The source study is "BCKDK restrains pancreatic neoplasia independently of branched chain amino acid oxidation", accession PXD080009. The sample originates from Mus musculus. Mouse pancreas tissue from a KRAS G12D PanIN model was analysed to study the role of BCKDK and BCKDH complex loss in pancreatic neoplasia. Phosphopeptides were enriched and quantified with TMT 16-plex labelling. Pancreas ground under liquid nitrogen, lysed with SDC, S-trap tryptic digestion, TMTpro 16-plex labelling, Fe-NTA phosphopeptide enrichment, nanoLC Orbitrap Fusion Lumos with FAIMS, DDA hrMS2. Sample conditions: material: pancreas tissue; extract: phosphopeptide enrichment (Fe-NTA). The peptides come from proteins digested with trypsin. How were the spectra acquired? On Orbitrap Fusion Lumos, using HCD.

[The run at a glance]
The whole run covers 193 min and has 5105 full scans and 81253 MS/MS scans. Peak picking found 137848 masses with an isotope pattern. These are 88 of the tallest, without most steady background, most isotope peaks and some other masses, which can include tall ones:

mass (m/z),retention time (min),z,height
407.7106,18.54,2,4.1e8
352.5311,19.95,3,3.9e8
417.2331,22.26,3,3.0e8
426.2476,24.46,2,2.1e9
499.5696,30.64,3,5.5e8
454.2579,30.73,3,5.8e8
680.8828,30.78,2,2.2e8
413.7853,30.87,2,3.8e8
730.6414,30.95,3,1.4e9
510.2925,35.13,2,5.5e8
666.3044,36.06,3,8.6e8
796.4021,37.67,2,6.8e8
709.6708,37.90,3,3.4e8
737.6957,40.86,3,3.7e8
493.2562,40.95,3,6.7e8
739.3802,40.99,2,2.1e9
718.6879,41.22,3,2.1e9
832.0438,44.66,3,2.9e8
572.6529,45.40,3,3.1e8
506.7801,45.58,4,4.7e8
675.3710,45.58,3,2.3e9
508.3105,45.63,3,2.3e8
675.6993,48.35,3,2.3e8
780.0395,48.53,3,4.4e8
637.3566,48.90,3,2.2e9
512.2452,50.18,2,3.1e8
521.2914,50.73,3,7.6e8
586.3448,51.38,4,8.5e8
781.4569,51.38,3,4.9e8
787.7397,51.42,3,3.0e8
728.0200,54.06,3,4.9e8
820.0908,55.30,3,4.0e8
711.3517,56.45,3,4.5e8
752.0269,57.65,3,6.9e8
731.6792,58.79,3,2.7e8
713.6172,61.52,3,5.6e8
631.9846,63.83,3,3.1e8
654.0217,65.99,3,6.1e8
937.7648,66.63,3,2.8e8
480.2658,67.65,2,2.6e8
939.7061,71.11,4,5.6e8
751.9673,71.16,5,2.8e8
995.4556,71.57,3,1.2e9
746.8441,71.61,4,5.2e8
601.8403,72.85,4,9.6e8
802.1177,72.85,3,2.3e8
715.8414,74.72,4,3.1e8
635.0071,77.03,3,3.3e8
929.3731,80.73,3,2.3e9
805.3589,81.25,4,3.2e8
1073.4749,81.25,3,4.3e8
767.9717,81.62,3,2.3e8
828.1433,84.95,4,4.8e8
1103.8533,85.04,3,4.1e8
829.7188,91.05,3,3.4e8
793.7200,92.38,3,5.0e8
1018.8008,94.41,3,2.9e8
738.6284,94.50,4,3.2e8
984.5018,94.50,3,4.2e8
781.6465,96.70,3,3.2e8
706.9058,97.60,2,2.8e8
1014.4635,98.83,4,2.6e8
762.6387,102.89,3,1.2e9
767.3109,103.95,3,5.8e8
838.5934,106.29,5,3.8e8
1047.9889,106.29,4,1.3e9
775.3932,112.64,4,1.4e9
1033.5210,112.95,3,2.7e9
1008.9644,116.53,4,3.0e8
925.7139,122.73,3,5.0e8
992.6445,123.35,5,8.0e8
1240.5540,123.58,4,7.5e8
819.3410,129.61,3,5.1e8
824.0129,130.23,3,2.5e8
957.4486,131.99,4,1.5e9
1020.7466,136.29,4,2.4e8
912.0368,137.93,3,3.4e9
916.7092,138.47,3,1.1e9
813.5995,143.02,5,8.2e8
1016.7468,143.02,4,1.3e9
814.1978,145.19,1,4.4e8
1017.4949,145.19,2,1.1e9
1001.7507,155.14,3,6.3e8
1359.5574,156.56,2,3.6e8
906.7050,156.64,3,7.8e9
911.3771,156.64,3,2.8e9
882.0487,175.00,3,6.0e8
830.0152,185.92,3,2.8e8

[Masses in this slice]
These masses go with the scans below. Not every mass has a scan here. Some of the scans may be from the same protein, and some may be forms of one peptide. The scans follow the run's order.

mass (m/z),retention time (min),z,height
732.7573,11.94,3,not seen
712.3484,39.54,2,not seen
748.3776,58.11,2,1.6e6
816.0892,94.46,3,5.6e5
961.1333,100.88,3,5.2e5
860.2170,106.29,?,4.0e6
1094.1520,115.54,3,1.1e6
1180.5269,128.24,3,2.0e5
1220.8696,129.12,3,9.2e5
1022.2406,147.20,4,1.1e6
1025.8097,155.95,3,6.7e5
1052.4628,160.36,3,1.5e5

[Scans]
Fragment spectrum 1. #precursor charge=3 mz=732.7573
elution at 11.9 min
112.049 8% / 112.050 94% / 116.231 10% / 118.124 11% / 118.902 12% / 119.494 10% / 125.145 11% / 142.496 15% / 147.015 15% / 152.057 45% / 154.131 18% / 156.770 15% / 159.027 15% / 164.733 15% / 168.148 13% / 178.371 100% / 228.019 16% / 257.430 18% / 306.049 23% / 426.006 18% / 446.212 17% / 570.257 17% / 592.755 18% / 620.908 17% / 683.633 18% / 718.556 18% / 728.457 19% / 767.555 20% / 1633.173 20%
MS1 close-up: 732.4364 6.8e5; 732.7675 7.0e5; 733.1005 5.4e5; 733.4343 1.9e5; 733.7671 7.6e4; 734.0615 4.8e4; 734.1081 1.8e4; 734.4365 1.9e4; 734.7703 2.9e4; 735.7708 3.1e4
Candidates: unknown

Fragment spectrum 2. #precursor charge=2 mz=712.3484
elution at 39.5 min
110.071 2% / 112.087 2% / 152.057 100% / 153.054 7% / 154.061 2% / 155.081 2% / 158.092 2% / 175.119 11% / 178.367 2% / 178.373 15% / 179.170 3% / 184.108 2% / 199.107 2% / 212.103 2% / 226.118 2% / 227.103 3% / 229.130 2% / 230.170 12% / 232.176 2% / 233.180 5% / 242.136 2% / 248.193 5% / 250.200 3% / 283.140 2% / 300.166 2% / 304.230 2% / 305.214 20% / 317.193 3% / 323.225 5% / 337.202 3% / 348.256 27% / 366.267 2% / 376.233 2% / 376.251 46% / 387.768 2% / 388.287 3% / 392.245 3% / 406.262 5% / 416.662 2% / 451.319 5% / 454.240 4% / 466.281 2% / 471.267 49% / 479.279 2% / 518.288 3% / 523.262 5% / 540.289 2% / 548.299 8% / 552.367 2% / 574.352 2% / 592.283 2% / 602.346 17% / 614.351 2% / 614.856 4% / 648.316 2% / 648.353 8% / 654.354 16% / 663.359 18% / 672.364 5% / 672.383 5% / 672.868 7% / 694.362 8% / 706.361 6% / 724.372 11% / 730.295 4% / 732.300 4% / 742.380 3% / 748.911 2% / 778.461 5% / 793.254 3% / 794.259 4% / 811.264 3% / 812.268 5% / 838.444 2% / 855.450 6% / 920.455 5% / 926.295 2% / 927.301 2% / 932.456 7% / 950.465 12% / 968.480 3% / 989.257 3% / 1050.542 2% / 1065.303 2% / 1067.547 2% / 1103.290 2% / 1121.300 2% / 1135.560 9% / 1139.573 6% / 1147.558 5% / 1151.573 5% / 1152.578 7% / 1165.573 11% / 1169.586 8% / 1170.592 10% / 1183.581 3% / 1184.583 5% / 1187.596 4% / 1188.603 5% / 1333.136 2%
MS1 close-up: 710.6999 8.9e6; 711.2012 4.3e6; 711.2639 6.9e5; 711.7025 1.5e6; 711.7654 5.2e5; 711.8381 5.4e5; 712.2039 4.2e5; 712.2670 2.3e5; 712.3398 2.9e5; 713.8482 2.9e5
Candidates:
#1 [+304.2071]-APEPSS[+79.9663]PGAAR	strong
#2 [+304.2071]-APEPS[+79.9663]SPGAAR	very weak
Too few site-determining ions to place the modification firmly.
From: GTP-binding protein 1 (Gtpbp1, O08582)
Assignments for the leading candidate: 471.267 = y5 | 376.251 = b1 | 348.256 = a1 | 305.214 = cleaved tag | 663.359 = precursor-H3PO4++ | 602.346 = b3 | 950.465 = y10-H3PO4 | 724.372 = y8-H3PO4 | 175.119 = y1 | 855.450 = b6-H3PO4 | 454.240 = y5-NH3 | 317.193 = y3 | 226.118 = internal PGA | 574.352 = a3 | 540.289 = y6-H3PO4 | 158.092 = y1-NH3 | 229.130 = y2-NH3 | 300.166 = y3-NH3 | 112.087 = immonium R-NH3

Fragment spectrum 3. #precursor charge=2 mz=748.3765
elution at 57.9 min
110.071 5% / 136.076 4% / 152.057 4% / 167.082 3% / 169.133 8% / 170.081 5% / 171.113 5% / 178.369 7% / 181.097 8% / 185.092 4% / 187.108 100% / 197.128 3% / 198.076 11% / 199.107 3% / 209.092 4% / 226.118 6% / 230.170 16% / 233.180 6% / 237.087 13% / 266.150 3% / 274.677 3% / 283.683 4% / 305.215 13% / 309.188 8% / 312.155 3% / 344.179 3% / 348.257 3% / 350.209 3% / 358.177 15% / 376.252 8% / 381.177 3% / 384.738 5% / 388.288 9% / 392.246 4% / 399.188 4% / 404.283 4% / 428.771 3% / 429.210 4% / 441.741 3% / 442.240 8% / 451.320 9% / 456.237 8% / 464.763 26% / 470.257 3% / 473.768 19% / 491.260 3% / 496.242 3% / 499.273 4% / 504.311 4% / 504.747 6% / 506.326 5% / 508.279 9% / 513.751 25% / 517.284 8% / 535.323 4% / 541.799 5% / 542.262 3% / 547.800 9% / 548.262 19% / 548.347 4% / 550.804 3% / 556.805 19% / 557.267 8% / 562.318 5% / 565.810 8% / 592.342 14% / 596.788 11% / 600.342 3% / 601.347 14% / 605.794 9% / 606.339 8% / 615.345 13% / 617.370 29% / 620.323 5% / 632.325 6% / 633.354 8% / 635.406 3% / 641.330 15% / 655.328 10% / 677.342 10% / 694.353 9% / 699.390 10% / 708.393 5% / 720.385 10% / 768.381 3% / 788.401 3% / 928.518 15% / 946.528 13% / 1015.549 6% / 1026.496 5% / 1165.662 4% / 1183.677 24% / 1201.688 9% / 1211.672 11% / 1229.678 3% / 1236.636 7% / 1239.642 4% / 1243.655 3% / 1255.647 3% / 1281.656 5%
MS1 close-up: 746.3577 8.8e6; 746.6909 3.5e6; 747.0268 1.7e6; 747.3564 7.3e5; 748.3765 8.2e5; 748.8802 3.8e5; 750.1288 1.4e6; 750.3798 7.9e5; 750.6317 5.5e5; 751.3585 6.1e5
Candidates:
#1 [+304.2071]-SRS[+79.9663]PVDSPVPA	very strong
From: GTP-binding protein 1 (Gtpbp1, O08582)
Assignments: 187.108 = y2 | 617.370 = b3-H3PO4 | 464.763 = b6-H3PO4++ | 513.751 = b6++ | 556.805 = b8-H3PO4++ | 548.262 = b7-H2O++ | 928.518 = b6-H3PO4 | 305.215 = cleaved tag | 1211.672 = b9-H3PO4 | 596.788 = b8-H2O++ | 699.390 = precursor-H3PO4++ | 655.328 = b9++ | 508.279 = b7-H3PO4++ | 605.794 = b8++ | 606.339 = b9-H3PO4++ | 456.237 = b5++ | 169.133 = internal PV-CO | 557.267 = b7++ | 1015.549 = b7-H3PO4 | 504.747 = b6-H2O++ | 1026.496 = b6 | 548.347 = b2 | 392.246 = b1 | 399.188 = internal PVDS | 185.092 = internal SP | 470.257 = y5 | 167.082 = internal SP-H2O | 197.128 = internal PV | 312.155 = internal PVD | 496.242 = internal PVDSP

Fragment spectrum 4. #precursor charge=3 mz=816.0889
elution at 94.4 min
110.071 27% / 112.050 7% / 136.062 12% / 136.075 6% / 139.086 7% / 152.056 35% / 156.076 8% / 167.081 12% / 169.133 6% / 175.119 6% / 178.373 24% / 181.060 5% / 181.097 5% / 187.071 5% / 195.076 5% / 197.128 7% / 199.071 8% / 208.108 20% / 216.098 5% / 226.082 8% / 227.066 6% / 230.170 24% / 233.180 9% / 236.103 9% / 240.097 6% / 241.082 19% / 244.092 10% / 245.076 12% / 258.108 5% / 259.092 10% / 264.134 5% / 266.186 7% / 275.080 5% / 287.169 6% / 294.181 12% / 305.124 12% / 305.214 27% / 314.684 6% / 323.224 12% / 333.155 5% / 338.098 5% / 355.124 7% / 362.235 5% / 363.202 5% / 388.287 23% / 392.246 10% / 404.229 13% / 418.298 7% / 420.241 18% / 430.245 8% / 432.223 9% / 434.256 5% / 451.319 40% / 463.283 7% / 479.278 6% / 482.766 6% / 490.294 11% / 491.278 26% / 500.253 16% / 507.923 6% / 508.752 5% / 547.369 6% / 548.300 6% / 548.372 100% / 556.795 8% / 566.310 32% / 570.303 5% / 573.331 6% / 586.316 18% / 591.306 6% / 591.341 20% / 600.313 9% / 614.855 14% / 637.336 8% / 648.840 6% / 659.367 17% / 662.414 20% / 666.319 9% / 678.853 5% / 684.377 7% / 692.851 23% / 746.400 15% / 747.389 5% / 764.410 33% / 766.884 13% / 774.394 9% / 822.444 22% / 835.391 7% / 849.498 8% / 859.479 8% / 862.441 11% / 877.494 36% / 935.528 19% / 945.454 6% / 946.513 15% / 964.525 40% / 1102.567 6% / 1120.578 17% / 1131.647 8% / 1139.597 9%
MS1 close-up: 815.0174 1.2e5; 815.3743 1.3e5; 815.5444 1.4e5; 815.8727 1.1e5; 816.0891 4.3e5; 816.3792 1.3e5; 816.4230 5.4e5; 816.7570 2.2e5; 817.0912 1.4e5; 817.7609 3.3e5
Candidates:
#1 [+304.2071]-SSSPTLSSS[+79.9663]PPVLC[+57.0215]NPK[+304.2071]	strong
#2 [+304.2071]-SSSPTLSS[+79.9663]SPPVLC[+57.0215]NPK[+304.2071]	very weak
Too few site-determining ions to place the modification firmly.
From: DEP domain-containing mTOR-interacting protein (Deptor, Q570Y9)
Assignments for the leading candidate: 548.372 = y2 | 964.525 = b7 | 451.319 = y1 | 877.494 = b6 | 764.410 = b5 | 566.310 = b3 | 305.214 = cleaved tag | 822.444 = y4 | 662.414 = y3 | 935.528 = y5 | 1120.578 = b9-H3PO4 | 746.400 = b5-H2O | 946.513 = b7-H2O | 614.855 = y8++ | 294.181 = internal PPV | 392.246 = b1 | 849.498 = a6 | 1131.647 = y7 | 859.479 = b6-H2O | 479.278 = b2 | 548.300 = b3-H2O

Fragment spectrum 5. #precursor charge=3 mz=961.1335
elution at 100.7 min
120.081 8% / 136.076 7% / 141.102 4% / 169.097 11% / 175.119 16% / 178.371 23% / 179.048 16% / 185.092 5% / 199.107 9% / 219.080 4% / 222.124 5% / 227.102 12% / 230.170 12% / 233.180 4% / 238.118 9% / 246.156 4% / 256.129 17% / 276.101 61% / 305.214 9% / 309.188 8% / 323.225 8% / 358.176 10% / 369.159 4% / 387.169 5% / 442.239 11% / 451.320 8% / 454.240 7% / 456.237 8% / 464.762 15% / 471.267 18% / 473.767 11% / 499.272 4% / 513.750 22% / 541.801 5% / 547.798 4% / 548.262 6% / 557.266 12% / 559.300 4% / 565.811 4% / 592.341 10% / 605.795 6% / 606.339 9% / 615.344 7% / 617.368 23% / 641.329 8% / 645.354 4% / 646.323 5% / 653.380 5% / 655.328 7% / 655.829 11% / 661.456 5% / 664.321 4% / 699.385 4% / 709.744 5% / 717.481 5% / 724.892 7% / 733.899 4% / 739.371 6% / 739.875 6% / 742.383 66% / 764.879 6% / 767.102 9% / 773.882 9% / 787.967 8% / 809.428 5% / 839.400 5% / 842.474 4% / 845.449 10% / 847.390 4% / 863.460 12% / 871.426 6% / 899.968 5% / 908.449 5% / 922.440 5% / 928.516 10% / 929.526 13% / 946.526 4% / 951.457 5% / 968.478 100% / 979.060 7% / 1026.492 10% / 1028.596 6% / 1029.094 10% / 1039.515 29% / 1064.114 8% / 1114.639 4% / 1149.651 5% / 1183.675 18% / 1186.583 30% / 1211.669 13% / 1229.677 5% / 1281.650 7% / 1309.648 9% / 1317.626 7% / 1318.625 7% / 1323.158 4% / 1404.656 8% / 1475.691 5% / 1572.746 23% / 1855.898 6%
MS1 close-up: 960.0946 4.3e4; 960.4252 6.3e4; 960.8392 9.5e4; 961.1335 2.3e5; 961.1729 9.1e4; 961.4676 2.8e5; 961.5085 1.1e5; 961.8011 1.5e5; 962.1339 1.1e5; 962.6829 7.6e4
Relative to scan 3, this peptide measures about 1385.64 Da heavier. The peaks in common include scan 3's b5++, b6, b6++, b7++, b8++ and b9++. Moved by the same mass: scan 3's y2 to 1572.746 (y16 here), y5 to 1855.898 (y19 here).
Candidates:
#1 [+304.2071]-SRS[+79.9663]PVDSPVPASMFAPEPSSPGAAR	moderate
#2 [+304.2071]-S[+79.9663]RSPVDSPVPASMFAPEPSSPGAAR	very weak
Too few site-determining ions to place the modification firmly.
From: GTP-binding protein 1 (Gtpbp1, O08582)
Assignments for the leading candidate: 968.478 = y10 | 742.383 = y8 | 1186.583 = y12 | 1039.515 = y11 | 1572.746 = y16 | 617.368 = b3-H3PO4 | 513.750 = b6++ | 471.267 = y5 | 256.129 = internal PAS | 175.119 = y1 | 464.762 = b6-H3PO4++ | 1211.669 = b9-H3PO4 | 557.266 = b7++ | 227.102 = internal PE | 169.097 = internal PA | 928.516 = b6-H3PO4 | 1026.492 = b6 | 358.176 = b3++ | 1309.648 = b9 | 238.118 = internal PAS-H2O | 305.214 = cleaved tag | 199.107 = internal PE-CO | 773.882 = b12-H2O++ | 606.339 = b9-H3PO4++ | 1404.656 = y14 | 456.237 = b5++ | 309.188 = b3-H3PO4++ | 120.081 = immonium F | 454.240 = y5-NH3 | 1281.650 = a9 | 1318.625 = b23++ | 655.328 = b9++ | 1317.626 = y13 | 739.875 = b11++ iso1 | 871.426 = y9 | 1855.898 = y19 | 605.795 = b8++ | 548.262 = b7-H2O++ | 739.371 = b11++ | 839.400 = b13-H2O++ | 387.169 = internal PASM | 646.323 = b9-H2O++ | 1475.691 = y15 | 185.092 = internal SP | 951.457 = y10-NH3 | 141.102 = internal PA-CO | 733.899 = b12-H3PO4++ | 219.080 = internal SM | 246.156 = y2

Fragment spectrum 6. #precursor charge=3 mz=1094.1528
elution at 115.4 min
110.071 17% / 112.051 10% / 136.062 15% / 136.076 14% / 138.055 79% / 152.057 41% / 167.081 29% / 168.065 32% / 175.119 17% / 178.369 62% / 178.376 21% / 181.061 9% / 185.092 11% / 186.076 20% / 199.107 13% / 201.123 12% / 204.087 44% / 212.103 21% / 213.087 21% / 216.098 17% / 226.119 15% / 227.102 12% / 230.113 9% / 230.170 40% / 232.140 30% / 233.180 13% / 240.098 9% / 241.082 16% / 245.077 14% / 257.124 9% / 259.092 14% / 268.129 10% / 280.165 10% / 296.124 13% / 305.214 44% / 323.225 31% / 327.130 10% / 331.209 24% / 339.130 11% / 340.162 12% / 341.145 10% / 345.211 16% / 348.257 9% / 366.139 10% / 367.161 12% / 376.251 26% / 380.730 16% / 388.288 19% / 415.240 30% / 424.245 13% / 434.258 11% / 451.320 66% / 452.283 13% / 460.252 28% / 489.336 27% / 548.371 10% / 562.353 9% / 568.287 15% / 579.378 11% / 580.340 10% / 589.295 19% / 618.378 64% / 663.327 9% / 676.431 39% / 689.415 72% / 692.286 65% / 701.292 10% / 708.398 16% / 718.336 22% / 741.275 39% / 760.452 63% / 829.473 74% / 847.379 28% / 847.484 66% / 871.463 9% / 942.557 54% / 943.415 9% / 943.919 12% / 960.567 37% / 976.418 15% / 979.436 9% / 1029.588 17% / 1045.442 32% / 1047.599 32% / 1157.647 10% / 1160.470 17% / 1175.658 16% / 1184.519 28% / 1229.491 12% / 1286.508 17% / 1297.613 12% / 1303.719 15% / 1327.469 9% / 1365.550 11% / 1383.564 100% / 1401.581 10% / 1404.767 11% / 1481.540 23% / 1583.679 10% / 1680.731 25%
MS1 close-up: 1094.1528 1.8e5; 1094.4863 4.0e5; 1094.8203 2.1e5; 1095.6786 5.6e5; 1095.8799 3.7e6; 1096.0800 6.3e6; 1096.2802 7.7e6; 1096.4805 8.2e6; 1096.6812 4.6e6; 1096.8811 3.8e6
Candidates:
#1 [+304.2071]-ALEAASLSQQTPSLPGS[+79.9663]DS[+79.9663]EEEEEVGR	moderate
#2 [+304.2071]-ALEAASLSQQTPS[+79.9663]LPGSDS[+79.9663]EEEEEVGR	very weak
Too few site-determining ions to place the modification firmly.
From: Ribosomal RNA-processing protein 8 (Rrp8, Q9DB85)
Assignments for the leading candidate: 829.473 = b6-H2O | 689.415 = b4 | 847.484 = b6 | 618.378 = b3 | 760.452 = b5 | 942.557 = b7-H2O | 305.214 = cleaved tag | 741.275 = y13-H3PO4++ | 960.567 = b7 | 1045.442 = y9-H3PO4 | 1047.599 = b8 | 232.140 = y2 | 847.379 = y7 | 460.252 = y4 | 489.336 = b2 | 376.251 = b1 | 331.209 = y3 | 1481.540 = y13-H3PO4 | 718.336 = y6 | 212.103 = internal AAS-H2O | 589.295 = y5 | 1160.470 = y10-H3PO4 | 175.119 = y1 | 1029.588 = b8-H2O | 1175.658 = b9 | 1303.719 = b10 | 976.418 = y8 | 1404.767 = b11 | 1157.647 = b9-H2O | 348.257 = a1 | 230.113 = internal AAS | 1327.469 = y11-H3PO4

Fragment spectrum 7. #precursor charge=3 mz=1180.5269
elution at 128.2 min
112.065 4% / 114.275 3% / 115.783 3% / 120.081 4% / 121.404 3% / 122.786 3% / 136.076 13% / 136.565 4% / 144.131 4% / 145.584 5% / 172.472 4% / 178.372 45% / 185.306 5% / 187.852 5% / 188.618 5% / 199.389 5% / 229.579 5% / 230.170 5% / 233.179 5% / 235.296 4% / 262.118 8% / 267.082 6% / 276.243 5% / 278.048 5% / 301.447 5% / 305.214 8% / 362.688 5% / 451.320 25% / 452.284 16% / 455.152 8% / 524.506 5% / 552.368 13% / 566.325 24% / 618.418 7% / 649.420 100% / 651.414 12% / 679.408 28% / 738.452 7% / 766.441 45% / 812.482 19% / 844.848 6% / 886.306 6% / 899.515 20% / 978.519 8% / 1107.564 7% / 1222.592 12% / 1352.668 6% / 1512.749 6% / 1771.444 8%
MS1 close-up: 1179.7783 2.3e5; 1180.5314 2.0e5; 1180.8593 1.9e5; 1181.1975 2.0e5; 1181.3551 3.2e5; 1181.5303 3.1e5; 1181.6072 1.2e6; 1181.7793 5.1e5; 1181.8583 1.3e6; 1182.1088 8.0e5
Candidates:
#1 [+304.2071]-FNISPDEDSSSYSSNS[+79.9663]DFNYSYPTK[+304.2071]	very weak
#2 [+304.2071]-FNISPDEDS[+79.9663]SSYSSNSDFNYSYPTK[+304.2071]	very weak
#3 [+304.2071]-FNISPDEDSS[+79.9663]SYSSNSDFNYSYPTK[+304.2071]	very weak
#4 [+304.2071]-FNISPDEDSSS[+79.9663]YSSNSDFNYSYPTK[+304.2071]	very weak
Too few site-determining ions to place the modification firmly.
From: Sodium-coupled neutral amino acid symporter 2 (Slc38a2, Q8CFE6), if the peptide is right
Assignments for the leading candidate: 649.420 = y3 | 766.441 = b4 | 679.408 = b3 | 451.320 = y1 | 566.325 = b2 | 899.515 = y5 | 812.482 = y4 | 452.284 = b1 | 136.076 = immonium Y | 552.368 = y2 | 651.414 = a3 | 1222.592 = b8 | 978.519 = b6 | 305.214 = cleaved tag | 262.118 = internal FN | 1107.564 = b7 | 738.452 = a4 | 120.081 = immonium F

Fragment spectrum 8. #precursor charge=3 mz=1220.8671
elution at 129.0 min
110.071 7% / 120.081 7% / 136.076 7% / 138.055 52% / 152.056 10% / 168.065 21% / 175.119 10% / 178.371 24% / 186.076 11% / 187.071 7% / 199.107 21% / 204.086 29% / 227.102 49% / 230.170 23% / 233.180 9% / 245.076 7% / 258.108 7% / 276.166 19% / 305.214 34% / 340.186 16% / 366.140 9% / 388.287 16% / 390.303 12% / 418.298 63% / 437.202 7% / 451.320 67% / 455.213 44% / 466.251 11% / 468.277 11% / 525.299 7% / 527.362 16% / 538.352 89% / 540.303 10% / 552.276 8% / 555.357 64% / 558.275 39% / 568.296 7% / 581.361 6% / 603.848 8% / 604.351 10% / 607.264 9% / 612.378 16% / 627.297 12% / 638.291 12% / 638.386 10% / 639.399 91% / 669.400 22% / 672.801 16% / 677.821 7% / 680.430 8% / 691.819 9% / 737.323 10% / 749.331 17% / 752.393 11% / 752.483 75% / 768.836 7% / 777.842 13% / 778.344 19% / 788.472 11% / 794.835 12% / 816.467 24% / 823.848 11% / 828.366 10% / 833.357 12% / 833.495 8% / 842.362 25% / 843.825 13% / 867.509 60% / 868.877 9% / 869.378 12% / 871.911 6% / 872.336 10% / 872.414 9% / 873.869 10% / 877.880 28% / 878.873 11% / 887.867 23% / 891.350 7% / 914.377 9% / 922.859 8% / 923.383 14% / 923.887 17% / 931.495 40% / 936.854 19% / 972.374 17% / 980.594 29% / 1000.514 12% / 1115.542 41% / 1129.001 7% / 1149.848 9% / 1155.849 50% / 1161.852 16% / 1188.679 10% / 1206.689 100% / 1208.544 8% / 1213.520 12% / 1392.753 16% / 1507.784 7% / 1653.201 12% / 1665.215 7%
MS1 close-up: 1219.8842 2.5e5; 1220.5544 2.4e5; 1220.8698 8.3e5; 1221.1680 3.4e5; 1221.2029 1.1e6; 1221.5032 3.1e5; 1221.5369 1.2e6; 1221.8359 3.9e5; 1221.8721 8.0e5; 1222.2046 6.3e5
Candidates:
#1 [+304.2071]-LHGGFDS[+79.9663]DC[+57.0215]S[+79.9663]EDGEALNGEPELDLTSK[+304.2071]	very strong
From: GTP-binding protein 1 (Gtpbp1, O08582)
Assignments: 1206.689 = y8 | 639.399 = y3 | 538.352 = y2 | 752.483 = y4 | 451.320 = y1 | 555.357 = b2 | 418.298 = b1 | 867.509 = y5 | 227.102 = internal EP | 455.213 = internal PELD | 1115.542 = b8-H3PO4 | 931.495 = b6 | 558.275 = b8-H3PO4++ | 305.214 = cleaved tag | 980.594 = y6 | 816.467 = b5 | 669.400 = b4 | 199.107 = internal EP-CO | 936.854 = b14-H3PO4++ | 972.374 = b15-H3PO4++ | 612.378 = b3 | 1392.753 = y10 | 527.362 = a2 | 340.186 = internal PEL | 843.825 = b12-H3PO4++ | 1000.514 = b7-H3PO4 | 1213.520 = b8 | 390.303 = a1 | 638.291 = b9-H3PO4++ | 466.251 = b6++ | 788.472 = a5 | 1188.679 = y8-H2O | 872.336 = b13-H3PO4++ | 604.351 = y8++ iso1 | 607.264 = b8++ | 603.848 = y8++ | 187.071 = internal GE | 110.071 = immonium H | 245.076 = internal ED | 120.081 = immonium F | 258.108 = internal GEA | 568.296 = internal PELDL

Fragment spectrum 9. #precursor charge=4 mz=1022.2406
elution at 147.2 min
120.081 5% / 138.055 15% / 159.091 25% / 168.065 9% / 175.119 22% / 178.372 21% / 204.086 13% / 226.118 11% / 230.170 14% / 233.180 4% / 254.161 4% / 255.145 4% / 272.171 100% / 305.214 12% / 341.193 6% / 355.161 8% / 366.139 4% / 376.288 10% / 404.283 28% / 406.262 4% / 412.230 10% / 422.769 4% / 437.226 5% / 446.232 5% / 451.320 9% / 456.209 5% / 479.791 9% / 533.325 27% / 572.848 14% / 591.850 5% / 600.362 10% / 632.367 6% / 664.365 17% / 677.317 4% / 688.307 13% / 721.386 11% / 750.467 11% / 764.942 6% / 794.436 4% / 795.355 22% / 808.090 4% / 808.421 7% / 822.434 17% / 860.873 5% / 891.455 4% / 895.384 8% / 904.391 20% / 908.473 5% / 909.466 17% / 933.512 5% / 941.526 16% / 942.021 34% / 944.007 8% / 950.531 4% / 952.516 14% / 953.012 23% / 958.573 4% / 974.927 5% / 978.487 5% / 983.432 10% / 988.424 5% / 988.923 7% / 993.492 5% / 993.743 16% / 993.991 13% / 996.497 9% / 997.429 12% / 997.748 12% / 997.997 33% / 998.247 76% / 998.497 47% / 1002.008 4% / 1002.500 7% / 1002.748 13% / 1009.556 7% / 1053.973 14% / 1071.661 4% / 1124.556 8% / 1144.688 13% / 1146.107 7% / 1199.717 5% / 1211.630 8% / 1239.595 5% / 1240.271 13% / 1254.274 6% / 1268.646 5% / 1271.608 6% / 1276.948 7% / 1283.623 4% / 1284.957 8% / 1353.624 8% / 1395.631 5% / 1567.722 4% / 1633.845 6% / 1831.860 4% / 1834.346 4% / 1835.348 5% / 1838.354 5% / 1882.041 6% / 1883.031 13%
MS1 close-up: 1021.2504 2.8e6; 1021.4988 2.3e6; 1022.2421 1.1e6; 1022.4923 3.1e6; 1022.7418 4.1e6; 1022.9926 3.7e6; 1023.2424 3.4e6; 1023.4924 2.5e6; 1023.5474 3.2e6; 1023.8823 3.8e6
Candidates: unidentified

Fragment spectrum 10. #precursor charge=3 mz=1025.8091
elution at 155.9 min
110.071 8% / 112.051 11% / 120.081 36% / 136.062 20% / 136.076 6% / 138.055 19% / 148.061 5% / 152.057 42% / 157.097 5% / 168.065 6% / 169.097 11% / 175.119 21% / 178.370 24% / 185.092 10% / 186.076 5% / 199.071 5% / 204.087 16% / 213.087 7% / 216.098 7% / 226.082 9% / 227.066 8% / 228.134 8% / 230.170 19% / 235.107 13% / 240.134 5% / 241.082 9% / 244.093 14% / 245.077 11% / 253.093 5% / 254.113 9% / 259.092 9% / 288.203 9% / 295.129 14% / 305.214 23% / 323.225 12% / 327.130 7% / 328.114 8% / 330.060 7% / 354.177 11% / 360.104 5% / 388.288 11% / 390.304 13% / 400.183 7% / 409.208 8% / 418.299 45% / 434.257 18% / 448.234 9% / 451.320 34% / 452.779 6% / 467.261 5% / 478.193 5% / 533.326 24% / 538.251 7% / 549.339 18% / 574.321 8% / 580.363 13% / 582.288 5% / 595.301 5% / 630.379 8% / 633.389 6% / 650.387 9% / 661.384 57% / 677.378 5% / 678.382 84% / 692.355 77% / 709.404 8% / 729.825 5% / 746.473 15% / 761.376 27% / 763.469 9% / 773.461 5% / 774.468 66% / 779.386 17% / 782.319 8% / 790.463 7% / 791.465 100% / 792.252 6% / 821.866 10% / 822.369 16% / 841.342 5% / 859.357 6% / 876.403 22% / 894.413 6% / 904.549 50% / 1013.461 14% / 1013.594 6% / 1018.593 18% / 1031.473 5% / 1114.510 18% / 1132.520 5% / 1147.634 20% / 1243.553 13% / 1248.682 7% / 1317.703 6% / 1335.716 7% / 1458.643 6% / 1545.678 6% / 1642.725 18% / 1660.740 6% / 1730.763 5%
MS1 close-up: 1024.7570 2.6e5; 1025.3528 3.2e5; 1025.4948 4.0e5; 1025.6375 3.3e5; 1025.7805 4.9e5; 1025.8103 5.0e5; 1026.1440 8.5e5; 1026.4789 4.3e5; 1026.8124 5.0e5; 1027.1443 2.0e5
Candidates:
#1 [+304.2071]-LMELLNETSPSSQETHDS[+79.9663]PFC[+57.0215]LR	strong
#2 [+304.2071]-LMELLNETSPSSQET[+79.9663]HDSPFC[+57.0215]LR	very weak
Too few site-determining ions to place the modification firmly.
From: DEP domain-containing mTOR-interacting protein (Deptor, Q570Y9)
Assignments for the leading candidate: 791.465 = b4 | 678.382 = b3 | 692.355 = y5 | 904.549 = b5 | 418.299 = b1 | 120.081 = immonium F | 761.376 = y6-H3PO4 | 305.214 = cleaved tag | 876.403 = y7-H3PO4 | 175.119 = y1 | 1147.634 = b7 | 549.339 = b2 | 1642.725 = y14-H3PO4 | 1114.510 = y9-H3PO4 | 1018.593 = b6 | 822.369 = y14-H3PO4++ iso1 | 244.093 = internal NE | 1013.461 = y8-H3PO4 | 1243.553 = y10-H3PO4 | 390.304 = a1 | 821.866 = y14-H3PO4++ | 185.092 = internal SP | 448.234 = y3 | 763.469 = a4 | 288.203 = y2 | 650.387 = a3 | 226.082 = internal NE-H2O | 110.071 = immonium H | 228.134 = internal LN | 1248.682 = b8 | 1335.716 = b9 | 400.183 = internal PSSQ | 216.098 = internal SQ | 1458.643 = y12-H3PO4 | 859.357 = y6 | 1317.703 = b9-H2O | 1545.678 = y13-H3PO4 | 157.097 = internal SP-CO | 773.461 = b4-H2O | 729.825 = y12-H3PO4++ | 841.342 = y6-H2O | 595.301 = y4 | 253.093 = internal HD

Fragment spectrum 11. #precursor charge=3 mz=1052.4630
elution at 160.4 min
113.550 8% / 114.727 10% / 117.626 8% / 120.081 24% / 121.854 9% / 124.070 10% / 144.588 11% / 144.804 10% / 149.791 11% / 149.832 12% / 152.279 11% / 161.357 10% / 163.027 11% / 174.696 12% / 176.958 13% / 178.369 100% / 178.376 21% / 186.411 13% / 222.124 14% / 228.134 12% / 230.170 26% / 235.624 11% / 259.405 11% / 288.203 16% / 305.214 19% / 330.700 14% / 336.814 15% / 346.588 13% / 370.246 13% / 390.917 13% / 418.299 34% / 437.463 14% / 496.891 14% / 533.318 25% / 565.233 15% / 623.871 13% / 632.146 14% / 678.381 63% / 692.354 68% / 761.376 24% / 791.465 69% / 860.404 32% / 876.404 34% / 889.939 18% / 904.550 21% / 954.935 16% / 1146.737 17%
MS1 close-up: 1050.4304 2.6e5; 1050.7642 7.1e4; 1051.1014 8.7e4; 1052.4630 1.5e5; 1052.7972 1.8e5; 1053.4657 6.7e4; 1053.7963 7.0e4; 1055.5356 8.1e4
Candidates:
#1 [+304.2071]-LMELLNETS[+79.9663]PSSQETHDS[+79.9663]PFC[+57.0215]LR	weak
#2 [+304.2071]-LMELLNET[+79.9663]SPSSQETHDS[+79.9663]PFC[+57.0215]LR	very weak
#3 [+304.2071]-LMELLNETSPSS[+79.9663]QETHDS[+79.9663]PFC[+57.0215]LR	very weak
#4 [+304.2071]-LMELLNETSPS[+79.9663]SQETHDS[+79.9663]PFC[+57.0215]LR	very weak
Too few site-determining ions to place the modification firmly.
From: DEP domain-containing mTOR-interacting protein (Deptor, Q570Y9), if the peptide is right
Assignments for the leading candidate: 791.465 = b4 | 692.354 = y5 | 678.381 = b3 | 418.299 = b1 | 876.404 = y7-H3PO4 | 120.081 = immonium F | 761.376 = y6-H3PO4 | 904.550 = b5 | 305.214 = cleaved tag | 288.203 = y2

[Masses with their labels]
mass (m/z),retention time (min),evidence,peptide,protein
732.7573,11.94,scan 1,unknown,-
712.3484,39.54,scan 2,[+304.2071]-APEPSS[+79.9663]PGAAR (site uncertain),Gtpbp1
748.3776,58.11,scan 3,[+304.2071]-SRS[+79.9663]PVDSPVPA,Gtpbp1
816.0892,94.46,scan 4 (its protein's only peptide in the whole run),[+304.2071]-SSSPTLSSS[+79.9663]PPVLC[+57.0215]NPK[+304.2071] (site uncertain),Deptor (rests on one peptide)
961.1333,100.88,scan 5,[+304.2071]-SRS[+79.9663]PVDSPVPASMFAPEPSSPGAAR (site uncertain),Gtpbp1
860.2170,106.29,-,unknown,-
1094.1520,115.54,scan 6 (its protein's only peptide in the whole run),[+304.2071]-ALEAASLSQQTPSLPGS[+79.9663]DS[+79.9663]EEEEEVGR (site uncertain),Rrp8 (rests on one peptide)
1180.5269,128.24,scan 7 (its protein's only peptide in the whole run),[+304.2071]-FNISPDEDSSSYSSNS[+79.9663]DFNYSYPTK[+304.2071] (only a guess),"Slc38a2, if the peptide is right (rests on one peptide)"
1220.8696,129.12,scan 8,[+304.2071]-LHGGFDS[+79.9663]DC[+57.0215]S[+79.9663]EDGEALNGEPELDLTSK[+304.2071],Gtpbp1
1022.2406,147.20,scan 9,unknown,-
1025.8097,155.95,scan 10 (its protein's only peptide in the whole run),[+304.2071]-LMELLNETSPSSQETHDS[+79.9663]PFC[+57.0215]LR (site uncertain),Deptor (rests on one peptide)
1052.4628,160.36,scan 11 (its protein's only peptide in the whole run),[+304.2071]-LMELLNETS[+79.9663]PSSQETHDS[+79.9663]PFC[+57.0215]LR (only a guess),"Deptor, if the peptide is right (rests on one peptide)"

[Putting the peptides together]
- Scans 2, 3, 5 and 8: 4 peptides of GTP-binding protein 1 (Gtpbp1, O08582). These scans cover residues 6-30 and 38-64 of its 668 residues.
- Scans 4 and 10: 2 peptides of DEP domain-containing mTOR-interacting protein (Deptor, Q570Y9). These scans cover residues 227-249 and 291-307 of its 409 residues. Scan 11 may belong here too.